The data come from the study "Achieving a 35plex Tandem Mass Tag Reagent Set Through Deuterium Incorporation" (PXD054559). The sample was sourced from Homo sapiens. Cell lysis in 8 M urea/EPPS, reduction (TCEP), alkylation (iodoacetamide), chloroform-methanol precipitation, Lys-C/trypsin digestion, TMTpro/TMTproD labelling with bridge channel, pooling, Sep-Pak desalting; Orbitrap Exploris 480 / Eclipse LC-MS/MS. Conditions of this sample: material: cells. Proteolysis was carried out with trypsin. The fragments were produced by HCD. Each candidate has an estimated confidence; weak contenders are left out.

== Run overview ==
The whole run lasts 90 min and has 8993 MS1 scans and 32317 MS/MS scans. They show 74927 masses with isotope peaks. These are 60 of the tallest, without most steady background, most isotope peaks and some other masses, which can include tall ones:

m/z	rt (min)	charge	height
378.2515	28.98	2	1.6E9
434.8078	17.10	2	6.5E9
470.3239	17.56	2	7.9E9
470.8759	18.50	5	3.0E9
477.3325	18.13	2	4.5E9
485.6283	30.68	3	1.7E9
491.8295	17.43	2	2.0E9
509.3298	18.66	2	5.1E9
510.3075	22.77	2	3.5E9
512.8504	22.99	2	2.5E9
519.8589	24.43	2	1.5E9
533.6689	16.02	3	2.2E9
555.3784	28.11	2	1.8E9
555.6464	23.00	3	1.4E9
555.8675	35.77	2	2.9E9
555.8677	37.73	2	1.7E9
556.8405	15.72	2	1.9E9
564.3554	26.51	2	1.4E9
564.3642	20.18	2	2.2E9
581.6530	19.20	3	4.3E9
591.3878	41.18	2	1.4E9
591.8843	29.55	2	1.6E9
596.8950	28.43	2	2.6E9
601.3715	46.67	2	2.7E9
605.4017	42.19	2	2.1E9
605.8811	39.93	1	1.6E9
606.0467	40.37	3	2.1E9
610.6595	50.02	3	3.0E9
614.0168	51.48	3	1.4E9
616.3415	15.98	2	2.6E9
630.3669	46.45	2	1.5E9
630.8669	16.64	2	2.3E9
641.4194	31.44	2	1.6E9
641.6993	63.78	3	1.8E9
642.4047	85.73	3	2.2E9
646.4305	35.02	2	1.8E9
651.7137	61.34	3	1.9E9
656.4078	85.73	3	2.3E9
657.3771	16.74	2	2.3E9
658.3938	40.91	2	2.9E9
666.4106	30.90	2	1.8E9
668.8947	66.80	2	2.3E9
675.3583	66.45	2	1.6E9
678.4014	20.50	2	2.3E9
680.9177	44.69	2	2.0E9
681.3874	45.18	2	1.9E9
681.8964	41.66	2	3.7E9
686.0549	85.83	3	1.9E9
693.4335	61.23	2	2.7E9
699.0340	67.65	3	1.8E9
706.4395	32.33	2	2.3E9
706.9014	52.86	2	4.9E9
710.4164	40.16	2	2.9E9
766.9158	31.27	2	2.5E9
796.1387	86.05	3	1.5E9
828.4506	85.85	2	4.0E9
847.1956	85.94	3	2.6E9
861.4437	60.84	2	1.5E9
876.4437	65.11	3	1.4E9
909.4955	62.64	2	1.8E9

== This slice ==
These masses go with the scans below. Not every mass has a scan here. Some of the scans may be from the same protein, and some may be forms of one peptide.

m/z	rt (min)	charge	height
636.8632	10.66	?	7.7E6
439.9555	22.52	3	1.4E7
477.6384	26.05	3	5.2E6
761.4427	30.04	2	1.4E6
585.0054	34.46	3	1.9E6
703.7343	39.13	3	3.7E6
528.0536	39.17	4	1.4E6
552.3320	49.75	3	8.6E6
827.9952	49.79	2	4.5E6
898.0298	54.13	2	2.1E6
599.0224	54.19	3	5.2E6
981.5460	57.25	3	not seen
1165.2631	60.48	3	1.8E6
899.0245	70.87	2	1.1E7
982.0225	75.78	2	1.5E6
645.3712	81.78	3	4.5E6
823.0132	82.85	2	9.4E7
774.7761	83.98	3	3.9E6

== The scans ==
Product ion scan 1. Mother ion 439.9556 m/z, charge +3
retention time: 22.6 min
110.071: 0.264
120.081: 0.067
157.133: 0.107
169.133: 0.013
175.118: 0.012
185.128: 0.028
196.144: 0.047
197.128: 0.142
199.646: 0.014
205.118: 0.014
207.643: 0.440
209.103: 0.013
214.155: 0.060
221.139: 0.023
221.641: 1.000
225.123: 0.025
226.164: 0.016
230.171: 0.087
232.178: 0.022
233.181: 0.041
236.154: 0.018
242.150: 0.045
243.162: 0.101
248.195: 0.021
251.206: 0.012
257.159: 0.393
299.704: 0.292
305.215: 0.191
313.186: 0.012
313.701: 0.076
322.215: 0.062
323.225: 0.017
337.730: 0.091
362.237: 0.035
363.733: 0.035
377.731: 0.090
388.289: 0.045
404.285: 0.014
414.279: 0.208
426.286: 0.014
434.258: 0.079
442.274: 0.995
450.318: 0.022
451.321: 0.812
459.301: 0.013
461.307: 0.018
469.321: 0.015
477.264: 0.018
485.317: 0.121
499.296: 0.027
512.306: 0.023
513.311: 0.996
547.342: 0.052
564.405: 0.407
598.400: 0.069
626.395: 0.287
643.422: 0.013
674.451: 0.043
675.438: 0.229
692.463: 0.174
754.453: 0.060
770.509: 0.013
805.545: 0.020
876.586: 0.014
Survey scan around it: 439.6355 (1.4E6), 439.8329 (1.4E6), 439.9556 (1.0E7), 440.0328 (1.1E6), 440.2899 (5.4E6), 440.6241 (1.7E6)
Top hit: [TMTpro]-AHLGALK[TMTpro]
Est. probability: 45%
Competing matches: [TMTpro]-HAIGAIK[TMTpro], 25%; [TMTpro]-AHIGAIK[TMTpro], 10%
From: Queuosine 5'-phosphate N-glycosylase/hydrolase (QNG1, Q5T6V5) (or a close relative), if the peptide is right
Labelled peaks (first sequence): imm. H (110.071), AL-CO internal (157.133), AL internal (185.128), y1++ (226.164), LGA internal (242.150), b2++ (257.159), tag ion (305.215), b3++ (313.701), b5++ (377.731), y1 (451.321), a2 (485.317), b2 (513.311), y2 (564.405), a3 (598.400), b3 (626.395), y4-H2O (674.451), y4-NH3 (675.438), y4 (692.463), b5 (754.453), y5 (805.545)

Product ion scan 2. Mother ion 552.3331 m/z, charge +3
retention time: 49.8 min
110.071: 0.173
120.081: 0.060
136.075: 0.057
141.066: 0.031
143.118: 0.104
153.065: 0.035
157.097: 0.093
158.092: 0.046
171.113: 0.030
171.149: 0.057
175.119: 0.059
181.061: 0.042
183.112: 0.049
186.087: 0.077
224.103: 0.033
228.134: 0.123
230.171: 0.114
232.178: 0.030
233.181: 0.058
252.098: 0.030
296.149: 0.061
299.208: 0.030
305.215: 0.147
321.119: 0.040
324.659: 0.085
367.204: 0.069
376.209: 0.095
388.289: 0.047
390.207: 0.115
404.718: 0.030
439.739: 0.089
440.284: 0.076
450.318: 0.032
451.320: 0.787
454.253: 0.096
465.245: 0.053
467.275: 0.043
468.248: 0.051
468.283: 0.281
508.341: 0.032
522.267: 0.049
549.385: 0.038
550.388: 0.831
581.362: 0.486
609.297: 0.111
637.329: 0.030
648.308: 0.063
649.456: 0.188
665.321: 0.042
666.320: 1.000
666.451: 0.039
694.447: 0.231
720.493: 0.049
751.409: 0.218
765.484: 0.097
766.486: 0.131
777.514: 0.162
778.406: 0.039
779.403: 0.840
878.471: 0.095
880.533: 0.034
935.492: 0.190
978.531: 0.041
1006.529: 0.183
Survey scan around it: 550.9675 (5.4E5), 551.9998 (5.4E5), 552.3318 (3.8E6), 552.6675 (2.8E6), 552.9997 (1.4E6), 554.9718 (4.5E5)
Top hit: [TMTpro]-C[Carbamidomethyl]GSGIVGAVVK[TMTpro]
Est. probability: 99%
From: PDZ and LIM domain protein 3 (PDLIM3, Q53GG5)
Labelled peaks: GI-CO internal (143.118), VG internal (157.097), GI internal (171.113), VGA internal (228.134), tag ion (305.215), y1 (451.320), b1 (465.245), b2 (522.267), y2 (550.388), b3 (609.297), b4-H2O (648.308), y3 (649.456), b4 (666.320), y4 (720.493), a5 (751.409), y5 (777.514), b5 (779.403), b6 (878.471), b7 (935.492), a8 (978.531), b8 (1006.529)

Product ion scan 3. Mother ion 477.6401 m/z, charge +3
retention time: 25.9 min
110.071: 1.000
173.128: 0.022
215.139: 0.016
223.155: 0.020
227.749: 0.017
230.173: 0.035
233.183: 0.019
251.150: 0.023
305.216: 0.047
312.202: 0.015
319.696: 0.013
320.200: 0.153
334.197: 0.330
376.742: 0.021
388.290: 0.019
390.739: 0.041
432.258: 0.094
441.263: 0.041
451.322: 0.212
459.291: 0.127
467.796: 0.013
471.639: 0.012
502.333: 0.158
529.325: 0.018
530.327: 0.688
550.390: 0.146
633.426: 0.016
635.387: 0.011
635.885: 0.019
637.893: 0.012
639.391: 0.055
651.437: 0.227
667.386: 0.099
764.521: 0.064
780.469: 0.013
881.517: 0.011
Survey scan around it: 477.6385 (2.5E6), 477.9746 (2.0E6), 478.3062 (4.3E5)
Top hit: [TMTpro]-PGAHLTVK[TMTpro]
Est. probability: 99%
From: Heterogeneous nuclear ribonucleoprotein A1 (HNRNPA1, P09651) (or a close relative)
Labelled peaks: imm. H (110.071), LT internal (215.139), HL-CO internal (223.155), HL internal (251.150), tag ion (305.216), b4++ (334.197), b5++ (390.739), b6-H2O++ (432.258), b6++ (441.263), y1 (451.322), b2 (459.291), parent-H2O+++ (471.639), a3 (502.333), b3 (530.327), y2 (550.390), y3-H2O (633.426), a4 (639.391), y3 (651.437), b4 (667.386), y4 (764.521), b5 (780.469), b6 (881.517)

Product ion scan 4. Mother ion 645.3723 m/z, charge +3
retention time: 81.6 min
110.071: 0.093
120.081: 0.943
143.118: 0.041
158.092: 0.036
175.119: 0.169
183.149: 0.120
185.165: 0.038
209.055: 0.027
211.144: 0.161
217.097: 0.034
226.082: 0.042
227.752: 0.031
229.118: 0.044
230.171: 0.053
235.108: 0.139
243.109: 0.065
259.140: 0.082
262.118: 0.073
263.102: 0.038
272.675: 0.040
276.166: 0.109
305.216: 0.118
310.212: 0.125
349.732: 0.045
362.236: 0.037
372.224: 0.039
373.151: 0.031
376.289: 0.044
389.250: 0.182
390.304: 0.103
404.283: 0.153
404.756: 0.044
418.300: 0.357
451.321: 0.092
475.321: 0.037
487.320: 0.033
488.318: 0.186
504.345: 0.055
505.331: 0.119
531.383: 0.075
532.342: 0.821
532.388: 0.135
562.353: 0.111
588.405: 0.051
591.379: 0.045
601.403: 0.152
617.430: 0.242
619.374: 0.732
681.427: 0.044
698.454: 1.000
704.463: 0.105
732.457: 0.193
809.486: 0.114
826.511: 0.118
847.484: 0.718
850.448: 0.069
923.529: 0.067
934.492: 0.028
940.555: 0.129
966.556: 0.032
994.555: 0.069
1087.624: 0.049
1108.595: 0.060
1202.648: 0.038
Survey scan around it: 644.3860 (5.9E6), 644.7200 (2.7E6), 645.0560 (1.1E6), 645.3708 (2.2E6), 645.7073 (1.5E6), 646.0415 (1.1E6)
Top hit: [TMTpro]-LSGGIDFNQPLVITR
Est. probability: 99%
From: PDZ and LIM domain protein 3 (PDLIM3, Q53GG5)
Labelled peaks: imm. F (120.081), y1-NH3 (158.092), y1 (175.119), PL-CO internal (183.149), PL internal (211.144), ID internal (229.118), DF-CO internal (235.108), NQ internal (243.109), y2-NH3 (259.140), FN internal (262.118), DF internal (263.102), y2 (276.166), tag ion (305.216), PLV internal (310.212), y6++ (349.732), y3-NH3 (372.224), y3 (389.250), a1 (390.304), y7-H2O++ (404.756), b1 (418.300), b2-H2O (487.320), y4 (488.318), b2 (505.331), b3 (562.353), a4 (591.379), y5 (601.403), b4 (619.374), y6-NH3 (681.427), y6 (698.454), a5 (704.463), b5 (732.457), y7-NH3 (809.486), y7 (826.511), b6 (847.484), y8-NH3 (923.529), y8 (940.555), a7 (966.556), b7 (994.555), y9 (1087.624), b8 (1108.595), y10 (1202.648)

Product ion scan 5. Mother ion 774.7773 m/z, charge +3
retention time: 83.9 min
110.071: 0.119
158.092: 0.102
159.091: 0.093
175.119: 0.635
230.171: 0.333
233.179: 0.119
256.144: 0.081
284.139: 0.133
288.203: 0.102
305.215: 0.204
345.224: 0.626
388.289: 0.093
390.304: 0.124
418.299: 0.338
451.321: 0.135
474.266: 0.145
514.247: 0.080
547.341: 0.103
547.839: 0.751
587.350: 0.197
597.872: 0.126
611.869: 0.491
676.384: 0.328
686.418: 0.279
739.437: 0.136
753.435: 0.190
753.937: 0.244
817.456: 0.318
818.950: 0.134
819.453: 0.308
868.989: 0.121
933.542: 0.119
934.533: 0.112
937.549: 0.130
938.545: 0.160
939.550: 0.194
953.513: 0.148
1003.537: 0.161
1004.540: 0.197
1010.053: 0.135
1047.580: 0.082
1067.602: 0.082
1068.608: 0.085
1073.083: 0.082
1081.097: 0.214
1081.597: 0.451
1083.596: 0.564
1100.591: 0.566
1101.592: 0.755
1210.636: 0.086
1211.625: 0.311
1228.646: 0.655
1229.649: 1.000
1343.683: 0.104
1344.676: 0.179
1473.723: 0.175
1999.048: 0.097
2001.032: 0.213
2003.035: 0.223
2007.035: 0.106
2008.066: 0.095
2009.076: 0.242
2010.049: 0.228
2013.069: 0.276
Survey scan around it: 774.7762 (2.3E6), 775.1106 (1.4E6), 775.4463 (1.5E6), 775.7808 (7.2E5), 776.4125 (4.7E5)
Top hit: [TMTpro]-LK[TMTpro]EDQPWMVIEGIR
Est. probability: 90%
Competing matches: [TMTpro]-LEK[TMTpro]DQPWMVIEGIR, 10%
From: Fibronectin type III and SPRY domain-containing protein 1 (FSD1, Q9BTV5)
Labelled peaks (first sequence): y1-NH3 (158.092), imm. W (159.091), y1 (175.119), PW-CO internal (256.144), PW internal (284.139), y2 (288.203), tag ion (305.215), y3 (345.224), a1 (390.304), b1 (418.299), y4 (474.266), PWMV internal (514.247), b4++ (547.839), y5 (587.350), b5++ (611.869), y6 (686.418), b7++ (753.435), b7++ iso1 (753.937), y7 (817.456), b8++ (818.950), y8 (1003.537), y8 iso1 (1004.540), y9 (1100.591), y9 iso1 (1101.592), y10-H2O (1210.636), y10-NH3 (1211.625), y10 (1228.646), y11 (1343.683)

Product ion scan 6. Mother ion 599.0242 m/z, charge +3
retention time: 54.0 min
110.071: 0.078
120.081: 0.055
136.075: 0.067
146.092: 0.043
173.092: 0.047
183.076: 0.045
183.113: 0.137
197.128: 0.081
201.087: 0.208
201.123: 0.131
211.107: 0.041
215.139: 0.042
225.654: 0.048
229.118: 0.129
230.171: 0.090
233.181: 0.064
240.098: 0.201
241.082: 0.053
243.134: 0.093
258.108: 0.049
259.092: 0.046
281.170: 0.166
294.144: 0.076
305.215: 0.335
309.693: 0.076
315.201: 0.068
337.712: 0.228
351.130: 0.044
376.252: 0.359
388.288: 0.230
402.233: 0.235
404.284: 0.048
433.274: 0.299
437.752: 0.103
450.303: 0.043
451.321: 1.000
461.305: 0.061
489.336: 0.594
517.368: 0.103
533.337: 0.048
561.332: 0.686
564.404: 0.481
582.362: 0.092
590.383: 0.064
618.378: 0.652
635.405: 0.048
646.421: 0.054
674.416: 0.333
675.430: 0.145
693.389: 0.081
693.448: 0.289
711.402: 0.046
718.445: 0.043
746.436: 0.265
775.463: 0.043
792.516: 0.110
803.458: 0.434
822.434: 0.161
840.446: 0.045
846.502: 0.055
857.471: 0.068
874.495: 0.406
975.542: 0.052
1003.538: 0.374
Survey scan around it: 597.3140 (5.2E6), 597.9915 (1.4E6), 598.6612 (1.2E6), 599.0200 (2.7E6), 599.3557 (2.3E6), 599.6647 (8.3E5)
Top hit: [TMTpro]-QQLEAEVELK[TMTpro]
Est. probability: 90%
From: Calmodulin-regulated spectrin-associated protein 1 (CAMSAP1, Q5T5Y3)
Labelled peaks: EA-CO internal (173.092), EA-H2O internal (183.076), EA internal (201.087), EV-CO internal (201.123), EV-H2O internal (211.107), LE-CO internal (215.139), EV internal (229.118), LE internal (243.134), tag ion (305.215), b1 (433.274), y1 (451.321), a2 (533.337), b2 (561.332), y2 (564.404), a3 (646.421), b3 (674.416), y3-H2O (675.430), y3 (693.448), a4 (775.463), y4 (792.516), b4 (803.458), a5 (846.502), b5-NH3 (857.471), b5 (874.495), a6 (975.542), b6 (1003.538)

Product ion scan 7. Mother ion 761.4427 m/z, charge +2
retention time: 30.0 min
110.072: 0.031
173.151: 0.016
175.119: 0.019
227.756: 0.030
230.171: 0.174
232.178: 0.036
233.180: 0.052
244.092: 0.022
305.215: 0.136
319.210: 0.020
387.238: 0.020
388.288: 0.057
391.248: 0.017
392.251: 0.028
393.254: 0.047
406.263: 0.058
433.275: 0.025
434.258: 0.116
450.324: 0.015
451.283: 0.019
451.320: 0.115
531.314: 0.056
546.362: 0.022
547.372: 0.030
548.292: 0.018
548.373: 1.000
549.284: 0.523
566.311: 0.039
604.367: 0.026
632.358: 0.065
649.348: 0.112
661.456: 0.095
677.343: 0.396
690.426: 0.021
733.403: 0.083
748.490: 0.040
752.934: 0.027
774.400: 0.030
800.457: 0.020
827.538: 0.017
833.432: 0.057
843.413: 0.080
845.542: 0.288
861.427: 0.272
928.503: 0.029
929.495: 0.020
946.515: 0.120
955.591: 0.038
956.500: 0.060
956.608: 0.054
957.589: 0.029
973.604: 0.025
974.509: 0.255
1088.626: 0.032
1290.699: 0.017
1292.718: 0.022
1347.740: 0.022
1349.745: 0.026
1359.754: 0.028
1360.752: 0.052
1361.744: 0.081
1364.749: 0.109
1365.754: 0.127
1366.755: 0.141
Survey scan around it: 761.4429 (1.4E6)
Top hit: [TMTpro]-EDQPSLPK[TMTpro]
Est. probability: 99%
From: Serine/threonine-protein kinase LATS1 (LATS1, O95835)
Labelled peaks: DQ internal (244.092), tag ion (305.215), a1 (406.263), b1 (434.258), y1 (451.320), y2 (548.373), b2 (549.284), a3 (649.348), y3 (661.456), b3 (677.343), y4 (748.490), parent-NH3++ (752.934), b4 (774.400), y5-H2O (827.538), a5 (833.432), b5-H2O (843.413), y5 (845.542), b5 (861.427), a6 (946.515), y6-H2O (955.591), b6-H2O (956.500), y6 (973.604), b6 (974.509), y7 (1088.626)

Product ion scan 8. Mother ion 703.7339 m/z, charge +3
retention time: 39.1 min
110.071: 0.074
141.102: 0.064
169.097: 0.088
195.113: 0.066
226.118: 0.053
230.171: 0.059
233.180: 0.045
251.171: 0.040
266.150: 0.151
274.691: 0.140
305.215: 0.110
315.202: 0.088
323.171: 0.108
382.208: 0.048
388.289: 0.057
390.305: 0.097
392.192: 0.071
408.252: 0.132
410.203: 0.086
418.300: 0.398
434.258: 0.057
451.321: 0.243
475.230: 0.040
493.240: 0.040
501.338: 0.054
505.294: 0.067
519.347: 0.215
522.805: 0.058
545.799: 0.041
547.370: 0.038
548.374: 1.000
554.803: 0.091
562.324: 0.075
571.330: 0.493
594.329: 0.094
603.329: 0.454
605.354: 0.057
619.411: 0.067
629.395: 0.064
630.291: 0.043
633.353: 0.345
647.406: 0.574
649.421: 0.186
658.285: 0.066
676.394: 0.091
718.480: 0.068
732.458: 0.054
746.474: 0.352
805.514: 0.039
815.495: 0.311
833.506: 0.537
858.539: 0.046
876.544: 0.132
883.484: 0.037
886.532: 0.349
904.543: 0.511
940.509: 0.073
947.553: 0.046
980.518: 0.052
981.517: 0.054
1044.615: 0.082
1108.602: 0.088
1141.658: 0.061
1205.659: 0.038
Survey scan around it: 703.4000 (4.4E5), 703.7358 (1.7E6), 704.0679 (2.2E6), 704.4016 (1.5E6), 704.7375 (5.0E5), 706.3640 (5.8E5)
Top hit: [TMTpro]-ITQVSAPPAGSM[Oxidation]TPK[TMTpro]
Est. probability: 99%
From: PTB domain-containing engulfment adapter protein 1 (GULP1, Q9UBP9)
Labelled peaks: AP-CO internal (141.102), AP internal (169.097), PP internal (195.113), PAG internal (226.118), APP internal (266.150), y2++ (274.691), tag ion (305.215), PPAG internal (323.171), a1 (390.305), PPAGS internal (410.203), b1 (418.300), y1 (451.321), b2-H2O (501.338), b2 (519.347), y8-CH4SO++ (522.805), y8-H2O++ (545.799), y2 (548.374), y8++ (554.803), y9-CH4SO++ (571.330), y9-H2O++ (594.329), y9++ (603.329), a3 (619.411), b3-H2O (629.395), b3 (647.406), y3 (649.421), a4 (718.480), y4-CH4SO (732.458), b4 (746.474), a5 (805.514), b5-H2O (815.495), b5 (833.506), a6 (876.544), y5 (883.484), b6-H2O (886.532), b6 (904.543), y6 (940.509), y7-CH4SO (947.553), y8 (1108.602), y9-CH4SO (1141.658), y9 (1205.659)

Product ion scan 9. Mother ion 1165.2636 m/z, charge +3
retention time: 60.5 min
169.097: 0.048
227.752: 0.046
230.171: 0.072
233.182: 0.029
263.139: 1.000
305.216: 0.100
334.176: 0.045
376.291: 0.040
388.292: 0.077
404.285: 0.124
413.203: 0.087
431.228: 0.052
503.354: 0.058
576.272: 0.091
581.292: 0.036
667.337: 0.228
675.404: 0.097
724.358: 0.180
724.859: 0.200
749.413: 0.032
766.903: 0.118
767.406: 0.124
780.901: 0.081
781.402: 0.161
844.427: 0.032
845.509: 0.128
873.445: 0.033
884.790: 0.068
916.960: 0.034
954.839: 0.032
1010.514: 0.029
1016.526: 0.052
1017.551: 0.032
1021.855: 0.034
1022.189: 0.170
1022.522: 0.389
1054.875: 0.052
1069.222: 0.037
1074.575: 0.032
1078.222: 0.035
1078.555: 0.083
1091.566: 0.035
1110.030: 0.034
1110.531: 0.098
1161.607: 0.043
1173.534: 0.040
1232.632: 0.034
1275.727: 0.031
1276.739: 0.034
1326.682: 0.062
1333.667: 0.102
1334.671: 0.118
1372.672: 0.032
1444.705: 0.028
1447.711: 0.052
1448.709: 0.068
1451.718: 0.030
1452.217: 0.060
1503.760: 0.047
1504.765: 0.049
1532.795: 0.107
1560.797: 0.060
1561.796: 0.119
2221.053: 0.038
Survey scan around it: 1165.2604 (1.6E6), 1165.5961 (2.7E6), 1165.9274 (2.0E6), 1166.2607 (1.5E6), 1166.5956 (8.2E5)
Top hit: [TMTpro]-VVGDRENGSDNLPSSAGSGDK[TMTpro]PLSDPAPF
Est. probability: 90%
From: Tumor protein D54 (TPD52L2, O43399)
Labelled peaks: y2 (263.139), tag ion (305.216), y3 (334.176), a1 (376.291), b1 (404.285), PLSD internal (413.203), y4 (431.228), b2 (503.354), PLSDPA internal (581.292), b10++ (667.337), b4 (675.404), b11++ (724.358), b11++ iso1 (724.859), b12++ (780.901), b20++ (1110.030), y9 (1275.727), y9 iso1 (1276.739), b10 (1333.667), b10 iso1 (1334.671), b11 (1447.711), b11 iso1 (1448.709), a12 (1532.795), b12 (1560.797)

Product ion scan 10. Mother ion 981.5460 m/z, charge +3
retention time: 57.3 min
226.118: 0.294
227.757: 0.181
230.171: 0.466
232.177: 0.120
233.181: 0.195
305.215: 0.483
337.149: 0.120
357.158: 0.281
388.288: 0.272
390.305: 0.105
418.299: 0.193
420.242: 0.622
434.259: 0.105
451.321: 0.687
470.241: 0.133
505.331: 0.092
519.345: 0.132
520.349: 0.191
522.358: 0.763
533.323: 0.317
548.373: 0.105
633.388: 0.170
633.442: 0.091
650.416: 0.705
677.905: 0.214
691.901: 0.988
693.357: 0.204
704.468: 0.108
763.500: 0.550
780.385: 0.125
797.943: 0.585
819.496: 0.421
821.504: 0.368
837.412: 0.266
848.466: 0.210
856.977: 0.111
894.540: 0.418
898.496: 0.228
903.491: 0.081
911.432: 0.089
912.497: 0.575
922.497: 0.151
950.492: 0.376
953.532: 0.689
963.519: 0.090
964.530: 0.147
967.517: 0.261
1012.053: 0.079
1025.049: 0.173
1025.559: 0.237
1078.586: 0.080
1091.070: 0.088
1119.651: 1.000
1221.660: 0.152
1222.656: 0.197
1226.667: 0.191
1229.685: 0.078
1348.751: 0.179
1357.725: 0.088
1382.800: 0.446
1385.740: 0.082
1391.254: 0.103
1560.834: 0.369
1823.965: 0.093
Top hit: [TMTpro]-DLC[Carbamidomethyl]SGLK[TMTpro]PDTQPQMIQAK[TMTpro]
Est. probability: 99%
From: Ribonuclease P protein subunit p29 (POP4, O95707)
Labelled peaks: QP internal (226.118), tag ion (305.215), PQM internal (357.158), b1 (420.242), y1 (451.321), PQMI internal (470.241), a2 (505.331), y2 (522.358), b2 (533.323), y3-NH3 (633.388), y3 (650.416), b7++ (691.901), b3 (693.357), y4 (763.500), b4 (780.385), b9++ (797.943), b5 (837.412), b10++ (848.466), y5 (894.540), b11-H2O++ (903.491), b11++ (912.497), a6 (922.497), b6 (950.492), b13++ (1025.049), b13++ iso1 (1025.559), y7 (1119.651), y9 (1348.751), b7 (1382.800), y11 (1560.834), b11 (1823.965)

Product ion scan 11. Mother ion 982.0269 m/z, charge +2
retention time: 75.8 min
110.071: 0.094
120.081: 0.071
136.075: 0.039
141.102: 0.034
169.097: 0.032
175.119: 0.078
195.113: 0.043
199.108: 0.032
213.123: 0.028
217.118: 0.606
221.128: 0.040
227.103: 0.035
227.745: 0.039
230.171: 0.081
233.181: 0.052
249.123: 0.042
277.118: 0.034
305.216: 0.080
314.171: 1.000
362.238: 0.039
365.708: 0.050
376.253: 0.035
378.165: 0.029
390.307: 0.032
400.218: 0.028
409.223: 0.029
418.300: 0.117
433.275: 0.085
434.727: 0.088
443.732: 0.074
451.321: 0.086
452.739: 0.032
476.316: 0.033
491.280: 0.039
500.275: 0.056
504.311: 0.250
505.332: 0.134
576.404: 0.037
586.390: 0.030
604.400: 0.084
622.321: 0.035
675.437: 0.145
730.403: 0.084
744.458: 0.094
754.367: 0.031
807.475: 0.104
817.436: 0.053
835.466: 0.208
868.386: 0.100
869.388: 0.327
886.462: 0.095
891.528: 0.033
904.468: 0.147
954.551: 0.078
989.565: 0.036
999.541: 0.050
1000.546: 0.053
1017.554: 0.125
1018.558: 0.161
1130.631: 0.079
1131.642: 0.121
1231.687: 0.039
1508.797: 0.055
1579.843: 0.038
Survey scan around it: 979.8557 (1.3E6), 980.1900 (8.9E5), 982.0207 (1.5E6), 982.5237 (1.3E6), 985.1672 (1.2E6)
Top hit: [TMTpro]-GAAPESSLITFEAAPPT
Est. probability: 90%
From: Transmembrane protein 115 (TMEM115, Q12893)
Labelled peaks: imm. F (120.081), AP-CO internal (141.102), AP internal (169.097), PP internal (195.113), y2-H2O (199.108), y2 (217.118), TF-CO internal (221.128), PE internal (227.103), TF internal (249.123), FE internal (277.118), tag ion (305.216), y3 (314.171), b1 (362.238), TFE internal (378.165), b2 (433.275), a3 (476.316), b3 (504.311), b5 (730.403), b6 (817.436), b7-H2O (886.462), b7 (904.468), b8-H2O (999.541), b8-H2O iso1 (1000.546), b8 (1017.554), b9 (1130.631), b10 (1231.687)

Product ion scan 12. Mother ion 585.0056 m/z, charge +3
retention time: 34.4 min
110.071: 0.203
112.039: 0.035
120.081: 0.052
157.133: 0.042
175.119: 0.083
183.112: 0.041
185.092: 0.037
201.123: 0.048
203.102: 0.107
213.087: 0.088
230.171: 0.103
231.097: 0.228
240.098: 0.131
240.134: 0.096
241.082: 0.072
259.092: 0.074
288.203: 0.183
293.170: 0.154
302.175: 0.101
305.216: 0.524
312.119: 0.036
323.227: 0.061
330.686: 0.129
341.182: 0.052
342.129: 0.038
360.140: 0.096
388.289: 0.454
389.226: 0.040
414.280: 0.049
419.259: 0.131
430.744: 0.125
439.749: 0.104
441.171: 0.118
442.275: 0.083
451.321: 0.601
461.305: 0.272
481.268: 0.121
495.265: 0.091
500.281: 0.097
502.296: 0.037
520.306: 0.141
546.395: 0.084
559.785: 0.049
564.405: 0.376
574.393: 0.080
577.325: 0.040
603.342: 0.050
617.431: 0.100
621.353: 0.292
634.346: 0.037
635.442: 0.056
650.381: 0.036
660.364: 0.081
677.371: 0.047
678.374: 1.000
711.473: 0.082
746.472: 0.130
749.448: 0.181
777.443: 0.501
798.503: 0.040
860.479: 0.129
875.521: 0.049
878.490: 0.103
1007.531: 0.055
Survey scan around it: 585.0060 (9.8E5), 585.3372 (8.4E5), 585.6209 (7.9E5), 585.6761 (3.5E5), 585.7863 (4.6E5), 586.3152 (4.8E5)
Top hit: [TMTpro]-NTTGVTEE[Dehydrated]ALK[TMTpro]
Est. probability: 75%
Competing matches: [TMTpro]-NTTGVTE[Dehydrated]EALK[TMTpro], 10%
From: Spectrin alpha chain, non-erythrocytic 1 (SPTAN1, Q13813)
Labelled peaks (first sequence): VT-H2O internal (183.112), TT-H2O internal (185.092), VT internal (201.123), TT internal (203.102), EE[Dehydrated]-CO internal (213.087), TE internal (231.097), EE[Dehydrated] internal (241.082), tag ion (305.216), EE[Dehydrated]A internal (312.119), TEE[Dehydrated] internal (342.129), b1 (419.259), y1 (451.321), b2-H2O (502.296), b2 (520.306), y2-H2O (546.395), y2 (564.405), b3-H2O (603.342), y3-H2O (617.431), b3 (621.353), y3 (635.442), a4 (650.381), b4-H2O (660.364), b4 (678.374), y4 (746.472), a5 (749.448), b5 (777.443), b6-H2O (860.479), y5 (875.521), b6 (878.490), b7 (1007.531)

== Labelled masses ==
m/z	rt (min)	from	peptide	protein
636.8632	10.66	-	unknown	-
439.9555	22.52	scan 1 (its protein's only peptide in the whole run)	[TMTpro]-AHLGALK[TMTpro] (only a guess)	QNG1 (or a close relative), if the peptide is right (rests on one peptide)
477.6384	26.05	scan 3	[TMTpro]-PGAHLTVK[TMTpro]	HNRNPA1 (or a close relative)
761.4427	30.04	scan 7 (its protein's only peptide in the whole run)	[TMTpro]-EDQPSLPK[TMTpro]	LATS1 (rests on one peptide)
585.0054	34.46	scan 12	[TMTpro]-NTTGVTEE[Dehydrated]ALK[TMTpro] (site uncertain)	SPTAN1
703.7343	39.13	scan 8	[TMTpro]-ITQVSAPPAGSM[Oxidation]TPK[TMTpro]	GULP1
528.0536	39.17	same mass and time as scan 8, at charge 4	[TMTpro]-ITQVSAPPAGSM[Oxidation]TPK[TMTpro]	GULP1
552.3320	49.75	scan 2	[TMTpro]-C[Carbamidomethyl]GSGIVGAVVK[TMTpro]	PDLIM3
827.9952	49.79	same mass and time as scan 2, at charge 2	[TMTpro]-C[Carbamidomethyl]GSGIVGAVVK[TMTpro]	PDLIM3
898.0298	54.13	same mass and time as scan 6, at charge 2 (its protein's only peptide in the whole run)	[TMTpro]-QQLEAEVELK[TMTpro]	CAMSAP1 (rests on one peptide)
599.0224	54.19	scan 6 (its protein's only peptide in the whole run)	[TMTpro]-QQLEAEVELK[TMTpro]	CAMSAP1 (rests on one peptide)
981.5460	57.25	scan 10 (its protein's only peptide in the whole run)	[TMTpro]-DLC[Carbamidomethyl]SGLK[TMTpro]PDTQPQMIQAK[TMTpro]	POP4 (rests on one peptide)
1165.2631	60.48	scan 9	[TMTpro]-VVGDRENGSDNLPSSAGSGDK[TMTpro]PLSDPAPF	TPD52L2
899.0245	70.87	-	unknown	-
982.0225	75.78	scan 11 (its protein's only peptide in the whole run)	[TMTpro]-GAAPESSLITFEAAPPT	TMEM115 (rests on one peptide)
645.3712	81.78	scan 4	[TMTpro]-LSGGIDFNQPLVITR	PDLIM3
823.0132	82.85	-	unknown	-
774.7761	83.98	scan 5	[TMTpro]-LK[TMTpro]EDQPWMVIEGIR	FSD1

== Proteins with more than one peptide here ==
- Scans 2 and 4: 2 peptides of PDZ and LIM domain protein 3 (PDLIM3, Q53GG5). These scans cover residues 17-31 and 297-307 of its 364 residues.